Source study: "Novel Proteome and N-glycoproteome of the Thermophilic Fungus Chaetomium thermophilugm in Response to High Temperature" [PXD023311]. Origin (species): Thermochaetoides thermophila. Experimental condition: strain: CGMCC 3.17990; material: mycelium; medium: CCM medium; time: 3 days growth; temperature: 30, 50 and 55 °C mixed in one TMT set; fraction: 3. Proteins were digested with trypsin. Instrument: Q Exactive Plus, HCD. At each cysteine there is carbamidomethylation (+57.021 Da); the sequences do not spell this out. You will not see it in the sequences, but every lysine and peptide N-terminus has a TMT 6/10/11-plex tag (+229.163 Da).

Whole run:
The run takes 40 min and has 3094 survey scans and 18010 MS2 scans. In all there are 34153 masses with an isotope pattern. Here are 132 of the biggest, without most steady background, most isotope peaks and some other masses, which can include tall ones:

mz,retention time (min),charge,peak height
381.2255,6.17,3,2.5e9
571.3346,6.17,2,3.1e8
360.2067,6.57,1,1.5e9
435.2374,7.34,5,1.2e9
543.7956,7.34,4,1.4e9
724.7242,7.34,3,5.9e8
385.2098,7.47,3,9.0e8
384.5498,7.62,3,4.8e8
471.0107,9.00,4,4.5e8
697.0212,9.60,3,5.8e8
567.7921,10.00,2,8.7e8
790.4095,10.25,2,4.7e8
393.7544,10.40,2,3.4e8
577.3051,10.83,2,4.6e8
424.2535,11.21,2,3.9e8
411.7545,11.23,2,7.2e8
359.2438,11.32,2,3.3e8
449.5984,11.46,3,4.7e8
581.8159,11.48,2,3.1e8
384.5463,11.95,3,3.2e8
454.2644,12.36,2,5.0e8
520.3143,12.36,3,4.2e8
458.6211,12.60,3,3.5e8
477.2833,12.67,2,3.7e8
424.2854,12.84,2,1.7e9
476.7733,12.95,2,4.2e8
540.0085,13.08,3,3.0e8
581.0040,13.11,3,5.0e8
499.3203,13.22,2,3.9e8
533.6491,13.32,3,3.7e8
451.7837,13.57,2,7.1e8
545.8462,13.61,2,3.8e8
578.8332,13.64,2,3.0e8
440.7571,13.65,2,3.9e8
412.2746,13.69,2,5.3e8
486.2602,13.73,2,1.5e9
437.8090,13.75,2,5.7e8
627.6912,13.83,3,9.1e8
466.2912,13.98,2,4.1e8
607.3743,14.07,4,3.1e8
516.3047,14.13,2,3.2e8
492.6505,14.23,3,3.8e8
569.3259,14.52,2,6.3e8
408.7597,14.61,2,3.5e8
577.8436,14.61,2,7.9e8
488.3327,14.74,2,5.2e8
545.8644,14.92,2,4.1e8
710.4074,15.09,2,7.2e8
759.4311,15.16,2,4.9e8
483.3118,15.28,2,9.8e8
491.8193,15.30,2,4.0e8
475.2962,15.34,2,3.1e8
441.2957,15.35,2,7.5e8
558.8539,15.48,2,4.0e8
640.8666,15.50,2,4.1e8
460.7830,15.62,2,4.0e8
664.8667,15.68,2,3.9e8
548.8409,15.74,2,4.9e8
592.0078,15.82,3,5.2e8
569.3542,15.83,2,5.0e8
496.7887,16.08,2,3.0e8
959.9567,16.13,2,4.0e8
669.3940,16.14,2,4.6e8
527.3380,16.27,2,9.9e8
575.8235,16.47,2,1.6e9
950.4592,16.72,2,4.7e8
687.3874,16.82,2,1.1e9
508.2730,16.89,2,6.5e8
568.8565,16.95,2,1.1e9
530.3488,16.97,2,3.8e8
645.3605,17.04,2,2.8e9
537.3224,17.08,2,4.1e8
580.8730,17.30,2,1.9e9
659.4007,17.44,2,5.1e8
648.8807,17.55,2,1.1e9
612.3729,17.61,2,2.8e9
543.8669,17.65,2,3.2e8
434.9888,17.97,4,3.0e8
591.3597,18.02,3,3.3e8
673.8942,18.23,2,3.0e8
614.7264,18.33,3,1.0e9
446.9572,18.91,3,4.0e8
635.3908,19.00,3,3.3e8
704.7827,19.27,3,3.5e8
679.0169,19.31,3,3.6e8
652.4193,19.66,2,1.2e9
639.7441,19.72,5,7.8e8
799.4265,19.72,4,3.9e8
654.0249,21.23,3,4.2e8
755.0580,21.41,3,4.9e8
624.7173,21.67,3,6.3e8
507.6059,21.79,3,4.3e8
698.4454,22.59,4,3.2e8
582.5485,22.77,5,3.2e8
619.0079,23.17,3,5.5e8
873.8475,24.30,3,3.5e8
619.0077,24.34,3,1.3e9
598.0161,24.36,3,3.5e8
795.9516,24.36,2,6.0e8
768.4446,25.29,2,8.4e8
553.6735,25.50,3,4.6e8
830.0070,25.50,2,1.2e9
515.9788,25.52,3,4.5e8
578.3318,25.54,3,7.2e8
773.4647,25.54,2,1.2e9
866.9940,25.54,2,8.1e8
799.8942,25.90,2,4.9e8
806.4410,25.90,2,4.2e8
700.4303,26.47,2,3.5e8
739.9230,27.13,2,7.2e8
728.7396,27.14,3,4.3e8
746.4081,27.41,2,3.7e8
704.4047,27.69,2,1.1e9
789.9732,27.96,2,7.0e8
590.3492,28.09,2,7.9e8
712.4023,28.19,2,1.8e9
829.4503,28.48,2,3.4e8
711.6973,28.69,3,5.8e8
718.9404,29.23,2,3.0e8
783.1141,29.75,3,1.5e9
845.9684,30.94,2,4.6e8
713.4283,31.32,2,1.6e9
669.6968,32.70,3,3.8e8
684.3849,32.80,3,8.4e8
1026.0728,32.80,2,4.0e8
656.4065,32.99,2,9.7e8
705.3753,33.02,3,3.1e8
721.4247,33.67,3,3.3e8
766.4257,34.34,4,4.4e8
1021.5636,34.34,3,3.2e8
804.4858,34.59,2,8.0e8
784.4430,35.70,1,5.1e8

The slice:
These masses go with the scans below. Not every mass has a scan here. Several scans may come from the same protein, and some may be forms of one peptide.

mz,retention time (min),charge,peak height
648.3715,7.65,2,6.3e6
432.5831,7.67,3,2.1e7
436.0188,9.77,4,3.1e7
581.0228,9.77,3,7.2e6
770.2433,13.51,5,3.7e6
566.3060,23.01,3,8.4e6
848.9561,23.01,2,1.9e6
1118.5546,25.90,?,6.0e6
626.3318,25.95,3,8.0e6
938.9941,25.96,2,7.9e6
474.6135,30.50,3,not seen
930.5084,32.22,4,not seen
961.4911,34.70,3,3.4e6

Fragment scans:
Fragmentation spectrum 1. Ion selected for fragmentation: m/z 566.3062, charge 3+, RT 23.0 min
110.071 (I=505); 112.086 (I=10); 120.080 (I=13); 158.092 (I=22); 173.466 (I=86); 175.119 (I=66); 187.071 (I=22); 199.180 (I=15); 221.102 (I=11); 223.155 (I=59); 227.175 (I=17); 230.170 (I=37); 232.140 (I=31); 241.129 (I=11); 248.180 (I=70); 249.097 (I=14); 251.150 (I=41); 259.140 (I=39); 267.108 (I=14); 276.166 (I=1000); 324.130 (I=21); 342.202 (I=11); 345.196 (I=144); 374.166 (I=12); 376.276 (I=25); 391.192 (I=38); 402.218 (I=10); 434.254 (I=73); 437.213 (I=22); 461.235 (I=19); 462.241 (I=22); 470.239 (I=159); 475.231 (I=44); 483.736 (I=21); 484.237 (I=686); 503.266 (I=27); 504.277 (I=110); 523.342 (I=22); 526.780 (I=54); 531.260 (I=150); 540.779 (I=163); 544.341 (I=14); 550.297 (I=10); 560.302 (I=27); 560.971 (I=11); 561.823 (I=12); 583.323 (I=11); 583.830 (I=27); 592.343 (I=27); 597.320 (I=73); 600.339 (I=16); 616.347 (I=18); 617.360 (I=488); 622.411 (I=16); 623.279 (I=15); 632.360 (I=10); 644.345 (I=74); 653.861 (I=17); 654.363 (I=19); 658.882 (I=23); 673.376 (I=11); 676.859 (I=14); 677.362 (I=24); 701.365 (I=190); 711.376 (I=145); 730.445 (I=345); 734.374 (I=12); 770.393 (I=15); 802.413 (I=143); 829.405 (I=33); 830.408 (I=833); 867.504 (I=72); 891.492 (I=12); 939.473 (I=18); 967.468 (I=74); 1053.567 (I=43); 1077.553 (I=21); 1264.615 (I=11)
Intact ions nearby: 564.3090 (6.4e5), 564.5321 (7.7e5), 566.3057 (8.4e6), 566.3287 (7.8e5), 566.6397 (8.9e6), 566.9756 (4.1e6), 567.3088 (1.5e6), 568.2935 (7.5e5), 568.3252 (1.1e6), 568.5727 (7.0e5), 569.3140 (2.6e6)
Peptide candidates:
#1 N[Deamidated]GELGEHILLDTR (99%)
Source protein: Adenylyltransferase and sulfurtransferase uba4 (uba4, G0SC54, Chaetomium thermophilum)
Peaks accounted for:
110.071 → imm(H)
112.086 → imm(R-NH3)
158.092 → y1-NH3
175.119 → y1
187.071 → int. GE
199.180 → int. IL-CO
223.155 → int. HI-CO
227.175 → int. IL
230.170 → intact tag
249.097 → int. EH-H2O
251.150 → int. HI
259.140 → y2-NH3
267.108 → int. EH
276.166 → y2
324.130 → int. GEH
342.202 → int. LLD
345.196 → b1
374.166 → y3-NH3
391.192 → y3
402.218 → b2
434.254 → y7^2
437.213 → int. LGEH
475.231 → b7-H2O^2
484.237 → b7^2
503.266 → a3
504.277 → y4
531.260 → b3
540.779 → b8^2
560.302 → prec-H2O^3
583.830 → y10^2
597.320 → b9^2
600.339 → y5-NH3
616.347 → a4
617.360 → y5
644.345 → b4
653.861 → b10^2
654.363 → b10^2 isotope
676.859 → y12^2
701.365 → b5
711.376 → b11^2
730.445 → y6
802.413 → a6
830.408 → b6
867.504 → y7
939.473 → a7
967.468 → b7
1053.567 → y9

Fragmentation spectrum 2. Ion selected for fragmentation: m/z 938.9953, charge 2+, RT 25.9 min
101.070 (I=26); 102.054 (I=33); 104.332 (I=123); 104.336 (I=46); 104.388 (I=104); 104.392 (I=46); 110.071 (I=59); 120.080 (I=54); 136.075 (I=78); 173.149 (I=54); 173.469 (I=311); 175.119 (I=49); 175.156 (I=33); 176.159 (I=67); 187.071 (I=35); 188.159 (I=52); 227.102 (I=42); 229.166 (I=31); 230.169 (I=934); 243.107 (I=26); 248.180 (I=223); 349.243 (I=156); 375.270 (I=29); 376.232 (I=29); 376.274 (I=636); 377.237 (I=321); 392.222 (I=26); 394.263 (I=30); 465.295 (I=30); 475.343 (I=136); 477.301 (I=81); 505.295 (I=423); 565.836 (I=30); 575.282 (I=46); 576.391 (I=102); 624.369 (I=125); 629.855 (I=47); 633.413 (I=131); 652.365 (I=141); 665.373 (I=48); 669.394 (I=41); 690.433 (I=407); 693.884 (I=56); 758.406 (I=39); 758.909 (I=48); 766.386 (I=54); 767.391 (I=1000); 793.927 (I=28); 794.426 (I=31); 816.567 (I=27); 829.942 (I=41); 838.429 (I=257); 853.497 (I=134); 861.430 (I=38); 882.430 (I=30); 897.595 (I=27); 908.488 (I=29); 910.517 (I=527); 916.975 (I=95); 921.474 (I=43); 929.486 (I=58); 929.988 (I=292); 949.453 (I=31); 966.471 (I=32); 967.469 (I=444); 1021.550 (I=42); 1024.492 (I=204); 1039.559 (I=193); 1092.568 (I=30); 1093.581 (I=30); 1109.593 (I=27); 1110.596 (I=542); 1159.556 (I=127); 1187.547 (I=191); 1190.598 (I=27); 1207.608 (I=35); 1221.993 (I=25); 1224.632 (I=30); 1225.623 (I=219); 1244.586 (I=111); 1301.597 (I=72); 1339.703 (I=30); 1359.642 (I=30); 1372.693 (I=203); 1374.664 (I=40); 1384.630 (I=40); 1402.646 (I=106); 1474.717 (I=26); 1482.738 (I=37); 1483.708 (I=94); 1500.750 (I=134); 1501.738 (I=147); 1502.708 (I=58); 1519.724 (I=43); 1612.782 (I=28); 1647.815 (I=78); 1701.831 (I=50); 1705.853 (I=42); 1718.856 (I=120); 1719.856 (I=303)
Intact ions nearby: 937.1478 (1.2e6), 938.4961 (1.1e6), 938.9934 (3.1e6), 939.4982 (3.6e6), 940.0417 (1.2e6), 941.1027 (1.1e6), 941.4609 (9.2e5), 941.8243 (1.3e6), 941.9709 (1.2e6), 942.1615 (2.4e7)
Peptide candidates:
#1 FQFDAEGYGGTVK (99%)
Source protein: ubiquitinyl hydrolase 1 (CTHT_0063590, G0SEF8, Chaetomium thermophilum)
Peaks accounted for:
101.070 → imm(Q)
102.054 → imm(E)
120.080 → imm(F)
136.075 → imm(Y)
187.071 → int. DA
230.169 → intact tag
349.243 → a1
376.274 → y1
377.237 → b1
475.343 → y2
477.301 → a2
505.295 → b2
576.391 → y3
624.369 → a3
633.413 → y4
652.365 → b3
690.433 → y5
767.391 → b4
838.429 → b5
853.497 → y6
910.517 → y7
929.988 → prec-H2O^2
949.453 → b6-H2O
967.469 → b6
1021.550 → y8-H2O
1024.492 → b7
1039.559 → y8
1110.596 → y9
1159.556 → a8
1187.547 → b8
1207.608 → y10-H2O
1225.623 → y10
1244.586 → b9
1301.597 → b10
1372.693 → y11
1384.630 → b11-H2O
1402.646 → b11
1482.738 → y12-H2O
1483.708 → b12-H2O
1500.750 → y12

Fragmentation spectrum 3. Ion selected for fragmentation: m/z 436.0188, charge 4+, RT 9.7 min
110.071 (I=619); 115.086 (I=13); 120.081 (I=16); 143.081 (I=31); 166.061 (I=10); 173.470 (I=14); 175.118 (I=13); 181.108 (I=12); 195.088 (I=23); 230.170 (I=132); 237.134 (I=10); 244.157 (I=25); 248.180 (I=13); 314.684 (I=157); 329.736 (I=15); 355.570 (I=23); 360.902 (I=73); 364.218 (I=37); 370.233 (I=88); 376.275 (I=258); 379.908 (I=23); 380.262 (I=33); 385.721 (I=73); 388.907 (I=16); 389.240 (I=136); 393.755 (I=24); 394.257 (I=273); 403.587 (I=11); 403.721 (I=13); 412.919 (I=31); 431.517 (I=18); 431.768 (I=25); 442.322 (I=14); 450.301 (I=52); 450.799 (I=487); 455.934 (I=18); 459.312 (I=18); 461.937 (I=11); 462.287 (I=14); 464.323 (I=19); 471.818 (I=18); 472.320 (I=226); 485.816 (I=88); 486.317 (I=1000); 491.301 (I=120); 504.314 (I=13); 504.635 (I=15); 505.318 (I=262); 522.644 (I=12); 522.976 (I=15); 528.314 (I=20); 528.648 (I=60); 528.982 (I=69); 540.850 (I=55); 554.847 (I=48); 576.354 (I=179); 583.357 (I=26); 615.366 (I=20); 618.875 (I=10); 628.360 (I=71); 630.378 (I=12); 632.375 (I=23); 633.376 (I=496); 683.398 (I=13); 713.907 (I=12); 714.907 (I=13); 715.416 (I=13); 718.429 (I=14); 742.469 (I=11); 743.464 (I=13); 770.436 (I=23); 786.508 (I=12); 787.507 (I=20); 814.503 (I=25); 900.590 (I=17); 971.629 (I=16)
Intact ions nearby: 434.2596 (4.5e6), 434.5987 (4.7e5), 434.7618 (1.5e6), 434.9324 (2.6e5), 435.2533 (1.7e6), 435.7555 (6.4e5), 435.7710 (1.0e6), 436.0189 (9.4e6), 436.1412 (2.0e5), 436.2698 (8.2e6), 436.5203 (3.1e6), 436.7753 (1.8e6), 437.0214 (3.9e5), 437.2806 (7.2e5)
Peptide candidates:
#1 AKELAHGAEK (99%)
Source protein: PH domain-containing protein (CTHT_0043960, G0S8Z2, Chaetomium thermophilum)
Peaks accounted for:
110.071 → imm(H)
195.088 → int. HG
230.170 → intact tag
244.157 → y2-H2O^2
329.736 → b2^2
370.233 → b6^3
376.275 → y1
385.721 → y5^2
389.240 → b7^3
394.257 → b3^2
412.919 → b8^3
431.517 → prec-H2O^4
431.768 → prec-H2O^4 isotope
450.799 → b4^2
455.934 → b9^3
486.317 → b5^2
505.318 → y2
554.847 → b6^2
576.354 → y3
583.357 → b7^2
615.366 → y4-H2O
618.875 → b8^2
633.376 → y4
683.398 → b9^2
770.436 → y5
787.507 → b3
900.590 → b4
971.629 → b5

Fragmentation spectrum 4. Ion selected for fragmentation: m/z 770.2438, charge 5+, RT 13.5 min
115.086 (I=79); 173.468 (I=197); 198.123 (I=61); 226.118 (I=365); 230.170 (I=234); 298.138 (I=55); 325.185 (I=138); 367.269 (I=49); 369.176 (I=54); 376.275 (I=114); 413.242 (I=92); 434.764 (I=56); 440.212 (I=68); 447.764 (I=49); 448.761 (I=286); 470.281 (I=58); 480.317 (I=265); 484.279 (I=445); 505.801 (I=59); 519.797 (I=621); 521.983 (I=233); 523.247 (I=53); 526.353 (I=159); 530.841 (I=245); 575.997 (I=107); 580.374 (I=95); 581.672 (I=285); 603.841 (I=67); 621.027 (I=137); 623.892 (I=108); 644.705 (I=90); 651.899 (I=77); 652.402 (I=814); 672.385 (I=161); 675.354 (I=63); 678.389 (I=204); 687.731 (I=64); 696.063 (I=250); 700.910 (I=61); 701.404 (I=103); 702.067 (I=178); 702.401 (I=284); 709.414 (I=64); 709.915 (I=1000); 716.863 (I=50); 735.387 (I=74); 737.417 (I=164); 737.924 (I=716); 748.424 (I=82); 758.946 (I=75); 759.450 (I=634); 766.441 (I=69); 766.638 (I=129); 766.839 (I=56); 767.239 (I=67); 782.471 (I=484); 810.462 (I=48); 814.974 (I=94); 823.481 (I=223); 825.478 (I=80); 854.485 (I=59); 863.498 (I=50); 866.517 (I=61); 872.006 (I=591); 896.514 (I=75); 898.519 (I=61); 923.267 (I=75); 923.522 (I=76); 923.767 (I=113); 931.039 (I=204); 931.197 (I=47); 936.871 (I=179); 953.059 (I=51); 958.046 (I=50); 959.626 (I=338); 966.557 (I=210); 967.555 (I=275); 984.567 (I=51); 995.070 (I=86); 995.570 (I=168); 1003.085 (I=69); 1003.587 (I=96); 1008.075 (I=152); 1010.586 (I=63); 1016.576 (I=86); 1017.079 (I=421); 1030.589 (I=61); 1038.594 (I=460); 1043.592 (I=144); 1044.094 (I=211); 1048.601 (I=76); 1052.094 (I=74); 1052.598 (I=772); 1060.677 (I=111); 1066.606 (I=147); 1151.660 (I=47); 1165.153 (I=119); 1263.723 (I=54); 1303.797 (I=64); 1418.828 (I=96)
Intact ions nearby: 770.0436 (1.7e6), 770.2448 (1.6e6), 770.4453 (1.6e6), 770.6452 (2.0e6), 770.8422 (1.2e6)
Peptide candidates:
#1 RPEAAAAAAPAKPAEATAPQVN[Deamidated]GSVTPEKK picked at isotope +1 (90%)
Source protein: ubiquitinyl hydrolase 1 (CTHT_0063590, G0SEF8, Chaetomium thermophilum)
Peaks accounted for:
198.123 → int. PQ-CO
226.118 → int. PQ
230.170 → intact tag
298.138 → int. PEA
325.185 → int. PQV
367.269 → y2^2
369.176 → int. PEAA
376.275 → y1
413.242 → b6^2
440.212 → int. PQVN[Deamidated]
448.761 → b7^2
480.317 → y4^2
484.279 → b8^2
519.797 → b9^2
521.983 → b12^3
526.353 → int. PAK
530.841 → y5^2
580.374 → y6^2
581.672 → y12^3
603.841 → b11^2
621.027 → b15^3
623.892 → y7^2
644.705 → b16^3
652.402 → y8^2
678.389 → b17^3
700.910 → y9-H2O^2
701.404 → y9-NH3^2
702.067 → b18^3
702.401 → b18^3 isotope
709.915 → y9^2
737.417 → b5-NH3
759.450 → y10^2
766.441 → prec-H2O^5
766.638 → prec-NH3^5
766.839 → prec-NH3^5 isotope
782.471 → b12^2
823.481 → y11^2
825.478 → b6
863.498 → y12-NH3^2
866.517 → b14^2
872.006 → y12^2
896.514 → b7
898.519 → y13-H2O^2
931.039 → b15^2
936.871 → y21^3
958.046 → y14^2
959.626 → y4
966.557 → b16^2
967.555 → b8
984.567 → y15-H2O^2
1008.075 → b17-H2O^2
1010.586 → a9
1017.079 → b17^2
1038.594 → b9
1043.592 → b18-H2O^2
1044.094 → b18-NH3^2
1052.598 → b18^2
1060.677 → y5
1165.153 → b20^2
1303.797 → y8
1418.828 → y9

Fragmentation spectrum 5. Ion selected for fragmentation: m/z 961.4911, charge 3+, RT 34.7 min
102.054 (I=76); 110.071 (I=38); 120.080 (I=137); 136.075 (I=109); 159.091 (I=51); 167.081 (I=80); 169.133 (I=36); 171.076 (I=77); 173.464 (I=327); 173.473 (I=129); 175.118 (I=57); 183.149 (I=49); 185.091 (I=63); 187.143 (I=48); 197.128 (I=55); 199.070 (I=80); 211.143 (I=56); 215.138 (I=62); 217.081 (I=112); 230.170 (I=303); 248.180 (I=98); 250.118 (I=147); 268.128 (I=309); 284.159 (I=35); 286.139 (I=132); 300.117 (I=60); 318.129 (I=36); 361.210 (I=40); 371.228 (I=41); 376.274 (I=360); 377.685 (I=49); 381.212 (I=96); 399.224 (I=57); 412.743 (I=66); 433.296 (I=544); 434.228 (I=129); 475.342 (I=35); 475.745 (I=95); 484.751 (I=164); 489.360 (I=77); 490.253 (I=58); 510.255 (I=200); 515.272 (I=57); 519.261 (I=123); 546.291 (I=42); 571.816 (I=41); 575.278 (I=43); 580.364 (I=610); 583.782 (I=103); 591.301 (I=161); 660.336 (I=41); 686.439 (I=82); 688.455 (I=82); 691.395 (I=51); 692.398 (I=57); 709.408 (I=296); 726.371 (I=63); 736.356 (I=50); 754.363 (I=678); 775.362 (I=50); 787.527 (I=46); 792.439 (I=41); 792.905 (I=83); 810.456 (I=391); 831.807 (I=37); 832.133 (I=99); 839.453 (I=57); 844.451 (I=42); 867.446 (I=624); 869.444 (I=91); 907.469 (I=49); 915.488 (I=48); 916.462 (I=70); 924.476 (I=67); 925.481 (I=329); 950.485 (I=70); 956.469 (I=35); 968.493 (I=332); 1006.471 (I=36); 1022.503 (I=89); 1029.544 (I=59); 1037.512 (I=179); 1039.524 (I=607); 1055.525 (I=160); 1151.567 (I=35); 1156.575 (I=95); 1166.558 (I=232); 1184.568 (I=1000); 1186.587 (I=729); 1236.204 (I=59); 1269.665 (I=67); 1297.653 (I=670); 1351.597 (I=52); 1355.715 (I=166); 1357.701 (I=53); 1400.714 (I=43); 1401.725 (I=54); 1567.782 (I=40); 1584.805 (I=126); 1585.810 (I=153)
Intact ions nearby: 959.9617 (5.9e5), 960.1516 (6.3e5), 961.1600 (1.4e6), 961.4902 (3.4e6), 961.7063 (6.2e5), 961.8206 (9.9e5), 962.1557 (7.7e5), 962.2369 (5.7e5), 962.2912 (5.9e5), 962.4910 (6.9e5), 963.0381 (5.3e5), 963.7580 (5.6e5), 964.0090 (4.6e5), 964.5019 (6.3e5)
Peptide candidates:
#1 METYLTSELPSTLFNDTEFGK picked at isotope +1 (99%)
Source protein: S-formylglutathione hydrolase (CTHT_0070110, G0SHI2, Chaetomium thermophilum)
Peaks accounted for:
102.054 → imm(E)
120.080 → imm(F)
136.075 → imm(Y)
167.081 → int. PS-H2O
183.149 → int. LP-CO
185.091 → int. PS
187.143 → int. LT-CO
197.128 → int. LT-H2O
199.070 → int. SE-H2O
211.143 → int. LP
215.138 → int. LT
217.081 → int. SE
230.170 → intact tag
268.128 → int. PST-H2O
286.139 → int. PST
300.117 → int. TSE-H2O
318.129 → int. TSE
361.210 → b1
376.274 → y1
399.224 → int. LPST
433.296 → y2
490.253 → b2
546.291 → int. PSTLF
580.364 → y3
591.301 → b3
660.336 → int. PSTLFN
691.395 → y4-H2O
692.398 → y4-H2O isotope
709.408 → y4
726.371 → a4
736.356 → b4-H2O
754.363 → b4
792.439 → y5-H2O
792.905 → y12^2
810.456 → y5
839.453 → a5
867.446 → b5
907.469 → y6-H2O
925.481 → y6
950.485 → b6-H2O
968.493 → b6
1022.503 → y7-NH3
1037.512 → b7-H2O
1039.524 → y7
1055.525 → b7
1156.575 → a8
1166.558 → b8-H2O
1184.568 → b8
1186.587 → y8
1269.665 → a9
1297.653 → b9
1400.714 → y10
1401.725 → y10 isotope
1567.782 → y12-NH3
1584.805 → y12
1585.810 → y12 isotope

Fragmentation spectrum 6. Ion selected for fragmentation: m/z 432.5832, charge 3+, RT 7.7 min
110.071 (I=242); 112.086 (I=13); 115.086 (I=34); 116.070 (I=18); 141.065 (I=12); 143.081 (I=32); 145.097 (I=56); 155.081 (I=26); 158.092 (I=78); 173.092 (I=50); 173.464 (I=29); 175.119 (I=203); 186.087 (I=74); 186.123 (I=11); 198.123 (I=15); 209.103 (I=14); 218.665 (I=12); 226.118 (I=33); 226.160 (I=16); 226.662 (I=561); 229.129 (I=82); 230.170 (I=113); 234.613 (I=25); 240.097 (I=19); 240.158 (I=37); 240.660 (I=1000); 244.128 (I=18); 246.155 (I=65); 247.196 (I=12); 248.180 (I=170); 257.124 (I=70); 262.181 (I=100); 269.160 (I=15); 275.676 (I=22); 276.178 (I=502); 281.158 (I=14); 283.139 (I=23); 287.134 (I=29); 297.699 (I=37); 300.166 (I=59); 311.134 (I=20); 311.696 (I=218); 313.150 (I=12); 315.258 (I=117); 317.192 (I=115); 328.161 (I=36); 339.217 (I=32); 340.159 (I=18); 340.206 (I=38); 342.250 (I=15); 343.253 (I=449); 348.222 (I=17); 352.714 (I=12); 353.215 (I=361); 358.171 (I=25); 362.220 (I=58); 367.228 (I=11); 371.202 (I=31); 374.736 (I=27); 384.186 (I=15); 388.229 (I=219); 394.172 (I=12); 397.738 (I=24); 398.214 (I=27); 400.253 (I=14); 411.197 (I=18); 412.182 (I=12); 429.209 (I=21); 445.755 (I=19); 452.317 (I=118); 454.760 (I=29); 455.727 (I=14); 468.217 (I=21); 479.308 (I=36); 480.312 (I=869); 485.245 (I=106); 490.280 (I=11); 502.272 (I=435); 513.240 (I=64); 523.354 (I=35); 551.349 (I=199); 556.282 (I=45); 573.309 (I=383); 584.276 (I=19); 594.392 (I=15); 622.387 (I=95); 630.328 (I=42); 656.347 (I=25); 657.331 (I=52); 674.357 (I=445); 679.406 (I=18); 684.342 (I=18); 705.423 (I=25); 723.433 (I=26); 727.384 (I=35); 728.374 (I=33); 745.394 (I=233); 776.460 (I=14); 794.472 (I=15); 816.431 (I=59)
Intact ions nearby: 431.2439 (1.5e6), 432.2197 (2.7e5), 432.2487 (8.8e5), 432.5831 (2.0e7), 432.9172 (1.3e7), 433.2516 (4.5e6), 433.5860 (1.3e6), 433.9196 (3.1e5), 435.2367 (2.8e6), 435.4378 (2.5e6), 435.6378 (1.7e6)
Peptide candidates:
#1 LHAATANAAAR (99%)
Source protein: Uncharacterized protein (CTHT_0004510, G0RXW3, Chaetomium thermophilum)
Peaks accounted for:
110.071 → imm(H)
112.086 → imm(R-NH3)
115.086 → int. AA-CO
143.081 → int. AA
145.097 → int. AT-CO
155.081 → int. AT-H2O
158.092 → y1-NH3
173.092 → int. AT
175.119 → y1
186.087 → int. AN
209.103 → int. HA
226.118 → int. AAT-H2O
229.129 → y2-NH3
230.170 → intact tag
240.660 → b2^2
244.128 → int. AAT
246.155 → y2
257.124 → int. ANA
276.178 → b3^2
287.134 → int. TAN
300.166 → y3-NH3
311.696 → b4^2
315.258 → a1
317.192 → y3
328.161 → int. ANAA
343.253 → b1
353.215 → b5-H2O^2
358.171 → int. ATAN
362.220 → b5^2
371.202 → y4-NH3
388.229 → y4
397.738 → b6^2
445.755 → b7-H2O^2
452.317 → a2
454.760 → b7^2
480.312 → b2
485.245 → y5-NH3
490.280 → b8^2
502.272 → y5
523.354 → a3
551.349 → b3
556.282 → y6-NH3
573.309 → y6
594.392 → a4
622.387 → b4
656.347 → y7-H2O
657.331 → y7-NH3
674.357 → y7
705.423 → b5-H2O
723.433 → b5
727.384 → y8-H2O
728.374 → y8-NH3
745.394 → y8
776.460 → b6-H2O
794.472 → b6
816.431 → y9

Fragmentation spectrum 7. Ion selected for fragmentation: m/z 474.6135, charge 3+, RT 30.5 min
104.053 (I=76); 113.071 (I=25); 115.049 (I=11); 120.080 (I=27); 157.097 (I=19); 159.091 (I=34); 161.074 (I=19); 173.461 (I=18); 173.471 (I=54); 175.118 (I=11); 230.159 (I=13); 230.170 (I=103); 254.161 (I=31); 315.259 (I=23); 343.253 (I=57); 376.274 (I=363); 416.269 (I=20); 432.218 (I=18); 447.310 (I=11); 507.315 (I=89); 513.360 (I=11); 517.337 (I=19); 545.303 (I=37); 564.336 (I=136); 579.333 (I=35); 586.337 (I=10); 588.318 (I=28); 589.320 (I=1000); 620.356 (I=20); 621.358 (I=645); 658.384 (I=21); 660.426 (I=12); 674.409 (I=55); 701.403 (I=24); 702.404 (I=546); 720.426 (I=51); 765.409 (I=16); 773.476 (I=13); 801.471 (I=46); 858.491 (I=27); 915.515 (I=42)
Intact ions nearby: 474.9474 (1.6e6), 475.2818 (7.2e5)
Peptide candidates:
#1 IMDIVGGMK (99%)
Source protein: Adenylyltransferase and sulfurtransferase uba4 (uba4, G0SC54, Chaetomium thermophilum)
Peaks accounted for:
104.053 → imm(M)
115.049 → int. GG
157.097 → int. VG
230.170 → intact tag
254.161 → y2^2
315.259 → a1
343.253 → b1
376.274 → y1
507.315 → y2
564.336 → y3
589.320 → b3
621.358 → y4
674.409 → a4
702.404 → b4
720.426 → y5
773.476 → a5
801.471 → b5
858.491 → b6
915.515 → b7

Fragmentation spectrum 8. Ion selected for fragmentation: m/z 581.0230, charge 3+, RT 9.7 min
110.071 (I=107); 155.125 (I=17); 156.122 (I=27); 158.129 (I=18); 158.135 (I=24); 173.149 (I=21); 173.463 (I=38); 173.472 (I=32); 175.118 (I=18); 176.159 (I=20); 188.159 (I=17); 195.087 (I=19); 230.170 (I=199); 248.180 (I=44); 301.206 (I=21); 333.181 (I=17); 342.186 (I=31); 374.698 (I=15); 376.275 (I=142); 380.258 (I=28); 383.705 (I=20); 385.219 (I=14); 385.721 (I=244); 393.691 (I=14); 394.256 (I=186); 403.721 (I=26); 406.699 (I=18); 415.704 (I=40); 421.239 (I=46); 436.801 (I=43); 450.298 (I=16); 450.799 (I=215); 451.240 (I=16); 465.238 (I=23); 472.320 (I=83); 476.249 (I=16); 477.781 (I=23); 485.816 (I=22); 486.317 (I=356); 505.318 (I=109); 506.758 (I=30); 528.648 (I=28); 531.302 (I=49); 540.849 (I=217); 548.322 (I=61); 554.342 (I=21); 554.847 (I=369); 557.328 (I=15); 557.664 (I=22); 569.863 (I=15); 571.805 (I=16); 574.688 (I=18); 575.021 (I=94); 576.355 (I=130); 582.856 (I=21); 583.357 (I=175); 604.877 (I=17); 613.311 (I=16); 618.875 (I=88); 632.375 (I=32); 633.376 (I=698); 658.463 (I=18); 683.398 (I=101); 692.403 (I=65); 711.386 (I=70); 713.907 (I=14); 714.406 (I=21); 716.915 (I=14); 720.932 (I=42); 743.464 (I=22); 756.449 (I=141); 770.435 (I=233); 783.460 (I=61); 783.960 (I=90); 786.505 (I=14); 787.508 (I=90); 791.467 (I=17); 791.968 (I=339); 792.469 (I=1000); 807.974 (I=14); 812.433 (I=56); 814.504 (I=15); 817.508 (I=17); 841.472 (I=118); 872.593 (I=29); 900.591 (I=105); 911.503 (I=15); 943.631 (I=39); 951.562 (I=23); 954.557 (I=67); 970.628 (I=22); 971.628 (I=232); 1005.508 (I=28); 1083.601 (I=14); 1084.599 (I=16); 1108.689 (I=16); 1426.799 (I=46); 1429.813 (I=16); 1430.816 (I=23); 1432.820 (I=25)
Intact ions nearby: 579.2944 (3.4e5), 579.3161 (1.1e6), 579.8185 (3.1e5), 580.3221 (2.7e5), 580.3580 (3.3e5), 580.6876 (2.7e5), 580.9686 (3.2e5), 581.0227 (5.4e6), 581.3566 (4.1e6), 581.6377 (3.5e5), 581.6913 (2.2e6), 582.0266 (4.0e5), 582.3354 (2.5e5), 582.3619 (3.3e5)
The same neutral mass as scan 3, in a different charge state and at about the same time. Shared peaks include scan 3's b8^2, b9^2, y1, y2, y3, y4, y5 and y5^2.
Peptide candidates:
#1 AKELAHGAEK (99%)
Source protein: PH domain-containing protein (CTHT_0043960, G0S8Z2, Chaetomium thermophilum)
Peaks accounted for:
110.071 → imm(H)
195.087 → int. HG
230.170 → intact tag
301.206 → b1
376.275 → y1
385.721 → y5^2
394.256 → b3^2
421.239 → y6^2
450.799 → b4^2
477.781 → y7^2
486.317 → b5^2
505.318 → y2
554.847 → b6^2
575.021 → prec-H2O^3
576.355 → y3
583.357 → b7^2
618.875 → b8^2
633.376 → y4
658.463 → b2
683.398 → b9^2
720.932 → y9^2
770.435 → y5
787.508 → b3
841.472 → y6
872.593 → a4
900.591 → b4
943.631 → a5
954.557 → y7
971.628 → b5
1083.601 → y8
1084.599 → y8 isotope
1108.689 → b6

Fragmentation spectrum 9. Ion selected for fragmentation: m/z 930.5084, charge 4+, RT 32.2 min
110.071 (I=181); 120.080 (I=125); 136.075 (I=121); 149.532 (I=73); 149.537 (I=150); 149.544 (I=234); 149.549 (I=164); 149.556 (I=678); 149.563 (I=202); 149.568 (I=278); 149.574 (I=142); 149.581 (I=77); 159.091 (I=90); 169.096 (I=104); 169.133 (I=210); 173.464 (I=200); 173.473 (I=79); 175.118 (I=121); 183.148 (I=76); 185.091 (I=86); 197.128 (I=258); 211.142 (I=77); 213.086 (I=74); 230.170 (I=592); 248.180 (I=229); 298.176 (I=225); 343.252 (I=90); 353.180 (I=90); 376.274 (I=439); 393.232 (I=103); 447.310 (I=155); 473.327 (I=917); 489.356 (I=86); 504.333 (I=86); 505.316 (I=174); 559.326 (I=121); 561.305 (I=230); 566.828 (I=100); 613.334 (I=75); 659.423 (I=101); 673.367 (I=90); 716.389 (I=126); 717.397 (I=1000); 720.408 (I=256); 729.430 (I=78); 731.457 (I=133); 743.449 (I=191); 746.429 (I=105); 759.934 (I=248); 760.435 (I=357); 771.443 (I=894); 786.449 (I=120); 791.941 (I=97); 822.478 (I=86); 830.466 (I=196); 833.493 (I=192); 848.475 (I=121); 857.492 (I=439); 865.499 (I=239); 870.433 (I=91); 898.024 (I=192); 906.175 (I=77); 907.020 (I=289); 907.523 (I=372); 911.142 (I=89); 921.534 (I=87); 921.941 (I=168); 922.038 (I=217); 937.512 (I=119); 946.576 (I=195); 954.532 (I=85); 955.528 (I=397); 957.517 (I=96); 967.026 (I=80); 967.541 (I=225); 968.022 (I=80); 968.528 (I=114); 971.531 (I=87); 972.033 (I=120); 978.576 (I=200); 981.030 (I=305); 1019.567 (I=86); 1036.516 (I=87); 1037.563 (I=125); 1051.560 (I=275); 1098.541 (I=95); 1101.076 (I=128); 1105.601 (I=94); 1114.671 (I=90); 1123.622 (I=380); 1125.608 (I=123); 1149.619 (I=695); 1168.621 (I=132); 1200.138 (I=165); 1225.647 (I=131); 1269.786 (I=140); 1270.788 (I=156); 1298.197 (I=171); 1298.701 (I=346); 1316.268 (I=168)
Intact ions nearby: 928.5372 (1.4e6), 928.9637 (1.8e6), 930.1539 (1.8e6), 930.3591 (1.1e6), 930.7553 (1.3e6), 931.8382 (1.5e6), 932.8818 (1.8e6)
Peptide candidates:
#1 TETPLPSPAPVTPVCEPFRPPLPWYSVPK picked at isotope +1 (99%)
Source protein: ubiquitinyl hydrolase 1 (CTHT_0063590, G0SEF8, Chaetomium thermophilum)
Peaks accounted for:
120.080 → imm(F)
136.075 → imm(Y)
159.091 → imm(W)
230.170 → intact tag
298.176 → int. LPS
353.180 → int. PSPA
376.274 → y1
473.327 → y2
561.305 → b3
659.423 → y4
743.449 → a5
771.443 → b5
822.478 → y5
898.024 → y13-H2O^2
907.020 → y13^2
907.523 → y13^2 isotope
937.512 → b7-H2O
955.528 → b7
971.531 → y14^2
972.033 → y14^2 isotope
1051.560 → y15^2
1101.076 → y16^2
1105.601 → b9-H2O
1123.622 → b9
1149.619 → y17^2
1200.138 → y18^2
1298.197 → y20^2
1298.701 → b22-NH3^2

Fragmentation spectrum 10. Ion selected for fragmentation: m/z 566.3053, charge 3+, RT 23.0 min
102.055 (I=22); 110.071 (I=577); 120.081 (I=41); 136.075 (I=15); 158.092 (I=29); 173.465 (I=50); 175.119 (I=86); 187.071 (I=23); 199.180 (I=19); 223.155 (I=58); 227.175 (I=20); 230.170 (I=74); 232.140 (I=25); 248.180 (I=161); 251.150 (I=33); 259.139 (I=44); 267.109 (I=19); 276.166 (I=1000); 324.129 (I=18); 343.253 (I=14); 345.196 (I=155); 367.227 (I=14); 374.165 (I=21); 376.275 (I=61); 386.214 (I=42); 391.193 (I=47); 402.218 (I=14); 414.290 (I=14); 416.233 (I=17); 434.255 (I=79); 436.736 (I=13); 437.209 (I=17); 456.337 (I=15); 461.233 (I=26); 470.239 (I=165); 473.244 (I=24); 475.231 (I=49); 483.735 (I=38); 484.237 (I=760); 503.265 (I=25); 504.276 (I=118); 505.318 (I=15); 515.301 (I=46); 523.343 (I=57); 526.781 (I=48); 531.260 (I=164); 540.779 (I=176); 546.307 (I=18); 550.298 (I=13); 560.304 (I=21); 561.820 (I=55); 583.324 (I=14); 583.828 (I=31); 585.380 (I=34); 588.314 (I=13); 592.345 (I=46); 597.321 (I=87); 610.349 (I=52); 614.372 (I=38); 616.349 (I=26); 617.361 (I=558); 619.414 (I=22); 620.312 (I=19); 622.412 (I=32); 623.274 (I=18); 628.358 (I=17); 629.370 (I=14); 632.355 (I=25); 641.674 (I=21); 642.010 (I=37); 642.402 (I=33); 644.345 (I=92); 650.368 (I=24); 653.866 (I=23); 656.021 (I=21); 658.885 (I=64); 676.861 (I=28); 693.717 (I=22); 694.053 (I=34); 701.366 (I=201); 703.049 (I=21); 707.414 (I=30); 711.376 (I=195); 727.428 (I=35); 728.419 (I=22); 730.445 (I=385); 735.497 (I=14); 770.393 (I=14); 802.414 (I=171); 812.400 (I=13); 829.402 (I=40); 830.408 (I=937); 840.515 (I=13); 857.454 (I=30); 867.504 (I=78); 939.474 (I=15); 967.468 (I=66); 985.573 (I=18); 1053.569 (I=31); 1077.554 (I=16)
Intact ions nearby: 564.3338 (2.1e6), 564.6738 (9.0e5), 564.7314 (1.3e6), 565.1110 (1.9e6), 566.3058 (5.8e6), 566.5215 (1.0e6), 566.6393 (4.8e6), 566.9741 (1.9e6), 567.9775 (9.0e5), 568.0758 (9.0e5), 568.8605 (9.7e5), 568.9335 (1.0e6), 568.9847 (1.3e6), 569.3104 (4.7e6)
Same precursor as scan 1 and at about the same time. Shared peaks include scan 1's y4, y5, y6, y7, y7^2, y9, y10^2 and y12^2.
Peptide candidates:
#1 N[Deamidated]GELGEHILLDTR (99%)
Source protein: Adenylyltransferase and sulfurtransferase uba4 (uba4, G0SC54, Chaetomium thermophilum)
Peaks accounted for:
102.055 → imm(E)
110.071 → imm(H)
158.092 → y1-NH3
175.119 → y1
187.071 → int. GE
199.180 → int. IL-CO
223.155 → int. HI-CO
227.175 → int. IL
230.170 → intact tag
251.150 → int. HI
259.139 → y2-NH3
267.109 → int. EH
276.166 → y2
324.129 → int. GEH
345.196 → b1
374.165 → y3-NH3
391.193 → y3
402.218 → b2
434.255 → y7^2
475.231 → b7-H2O^2
484.237 → b7^2
503.265 → a3
504.276 → y4
531.260 → b3
540.779 → b8^2
560.304 → prec-H2O^3
583.828 → y10^2
588.314 → b9-H2O^2
597.321 → b9^2
616.349 → a4
617.361 → y5
644.345 → b4
653.866 → b10^2
676.861 → y12^2
701.366 → b5
711.376 → b11^2
730.445 → y6
802.414 → a6
812.400 → b6-H2O
830.408 → b6
867.504 → y7
939.474 → a7
967.468 → b7
1053.569 → y9

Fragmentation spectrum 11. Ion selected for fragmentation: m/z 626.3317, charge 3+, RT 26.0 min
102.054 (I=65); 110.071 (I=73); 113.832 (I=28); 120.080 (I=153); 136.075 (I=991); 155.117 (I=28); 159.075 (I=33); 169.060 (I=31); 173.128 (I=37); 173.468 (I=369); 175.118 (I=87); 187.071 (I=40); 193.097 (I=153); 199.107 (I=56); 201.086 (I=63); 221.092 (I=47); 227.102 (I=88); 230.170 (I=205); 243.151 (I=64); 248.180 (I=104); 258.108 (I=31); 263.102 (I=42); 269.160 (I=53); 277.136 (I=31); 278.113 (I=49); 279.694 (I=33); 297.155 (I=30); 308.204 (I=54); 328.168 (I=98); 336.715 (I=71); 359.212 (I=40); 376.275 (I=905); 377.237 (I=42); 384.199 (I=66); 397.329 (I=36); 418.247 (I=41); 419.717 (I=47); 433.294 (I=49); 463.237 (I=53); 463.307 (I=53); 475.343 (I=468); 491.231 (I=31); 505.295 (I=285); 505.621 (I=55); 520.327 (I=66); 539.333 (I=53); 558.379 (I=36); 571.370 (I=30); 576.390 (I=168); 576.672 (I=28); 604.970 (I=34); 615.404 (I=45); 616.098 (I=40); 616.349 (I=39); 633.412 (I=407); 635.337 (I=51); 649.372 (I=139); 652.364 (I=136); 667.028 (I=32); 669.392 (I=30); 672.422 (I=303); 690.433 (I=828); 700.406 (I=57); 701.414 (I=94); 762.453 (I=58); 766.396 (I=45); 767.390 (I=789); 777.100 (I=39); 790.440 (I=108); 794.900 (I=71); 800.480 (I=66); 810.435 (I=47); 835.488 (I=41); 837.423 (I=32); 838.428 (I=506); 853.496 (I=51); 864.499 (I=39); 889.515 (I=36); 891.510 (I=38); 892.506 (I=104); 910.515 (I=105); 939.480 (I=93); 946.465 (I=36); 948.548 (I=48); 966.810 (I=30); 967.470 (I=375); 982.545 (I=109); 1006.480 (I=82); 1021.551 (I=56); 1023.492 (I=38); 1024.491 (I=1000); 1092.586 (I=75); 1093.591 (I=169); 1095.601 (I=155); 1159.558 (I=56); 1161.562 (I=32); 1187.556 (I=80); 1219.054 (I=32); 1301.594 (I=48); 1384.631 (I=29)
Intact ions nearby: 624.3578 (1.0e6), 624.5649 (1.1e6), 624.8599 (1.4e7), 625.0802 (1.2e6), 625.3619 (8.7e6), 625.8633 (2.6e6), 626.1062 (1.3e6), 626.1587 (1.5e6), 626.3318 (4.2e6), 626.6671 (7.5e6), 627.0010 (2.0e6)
The same neutral mass as scan 2, in a different charge state and at about the same time. Recurring here: scan 2's b10, y1, y2, y3, y4, y5, y6 and y7.
Peptide candidates:
#1 FQFDAEGYGGTVK (99%)
Source protein: ubiquitinyl hydrolase 1 (CTHT_0063590, G0SEF8, Chaetomium thermophilum)
Peaks accounted for:
102.054 → imm(E)
120.080 → imm(F)
136.075 → imm(Y)
159.075 → int. GT
187.071 → int. DA
193.097 → int. GY-CO
201.086 → int. AE
221.092 → int. GY
230.170 → intact tag
258.108 → int. AEG
263.102 → int. FD
278.113 → int. GYG
279.694 → y3-H2O^2
308.204 → y4-H2O^2
336.715 → y5-H2O^2
376.275 → y1
377.237 → b1
418.247 → y6-H2O^2
475.343 → y2
505.295 → b2
558.379 → y3-H2O
576.390 → y3
615.404 → y4-H2O
633.412 → y4
635.337 → b3-NH3
652.364 → b3
672.422 → y5-H2O
690.433 → y5
767.390 → b4
810.435 → a5
835.488 → y6-H2O
838.428 → b5
853.496 → y6
892.506 → y7-H2O
910.515 → y7
939.480 → a6
967.470 → b6
1006.480 → b7-H2O
1021.551 → y8-H2O
1024.491 → b7
1092.586 → y9-H2O
1159.558 → a8
1187.556 → b8
1301.594 → b10
1384.631 → b11-H2O

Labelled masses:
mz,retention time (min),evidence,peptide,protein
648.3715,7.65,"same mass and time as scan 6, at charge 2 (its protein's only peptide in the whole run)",LHAATANAAAR,Uncharacterized protein (G0RXW3) (rests on one peptide)
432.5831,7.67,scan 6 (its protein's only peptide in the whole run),LHAATANAAAR,Uncharacterized protein (G0RXW3) (rests on one peptide)
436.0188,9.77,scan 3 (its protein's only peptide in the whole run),AKELAHGAEK,PH domain-containing protein (G0S8Z2) (rests on one peptide)
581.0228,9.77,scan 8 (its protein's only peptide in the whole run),AKELAHGAEK,PH domain-containing protein (G0S8Z2) (rests on one peptide)
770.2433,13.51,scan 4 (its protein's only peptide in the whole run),RPEAAAAAAPAKPAEATAPQVN[Deamidated]GSVTPEKK picked at isotope +1,ubiquitinyl hydrolase 1 (G0SEF8) (rests on one peptide)
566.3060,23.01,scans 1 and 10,N[Deamidated]GELGEHILLDTR,uba4
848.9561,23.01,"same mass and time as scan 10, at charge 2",N[Deamidated]GELGEHILLDTR,uba4
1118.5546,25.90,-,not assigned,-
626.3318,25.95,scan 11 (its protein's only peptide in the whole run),FQFDAEGYGGTVK,ubiquitinyl hydrolase 1 (G0SEF8) (rests on one peptide)
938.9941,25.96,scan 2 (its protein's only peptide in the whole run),FQFDAEGYGGTVK,ubiquitinyl hydrolase 1 (G0SEF8) (rests on one peptide)
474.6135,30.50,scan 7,IMDIVGGMK,uba4
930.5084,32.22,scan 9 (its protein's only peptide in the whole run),TETPLPSPAPVTPVCEPFRPPLPWYSVPK picked at isotope +1,ubiquitinyl hydrolase 1 (G0SEF8) (rests on one peptide)
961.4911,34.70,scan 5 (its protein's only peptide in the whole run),METYLTSELPSTLFNDTEFGK picked at isotope +1,S-formylglutathione hydrolase (G0SHI2) (rests on one peptide)

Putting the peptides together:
- Scans 1, 7 and 10: 2 peptides of Adenylyltransferase and sulfurtransferase uba4 (uba4, G0SC54, Chaetomium thermophilum). These scans cover residues 331-343 and 423-431 of its 444 residues.
- Scans 2, 4, 9 and 11: 3 peptides of ubiquitinyl hydrolase 1 (CTHT_0063590, G0SEF8, Chaetomium thermophilum). These scans cover residues 256-284, 434-463 and 826-838 of its 1016 residues.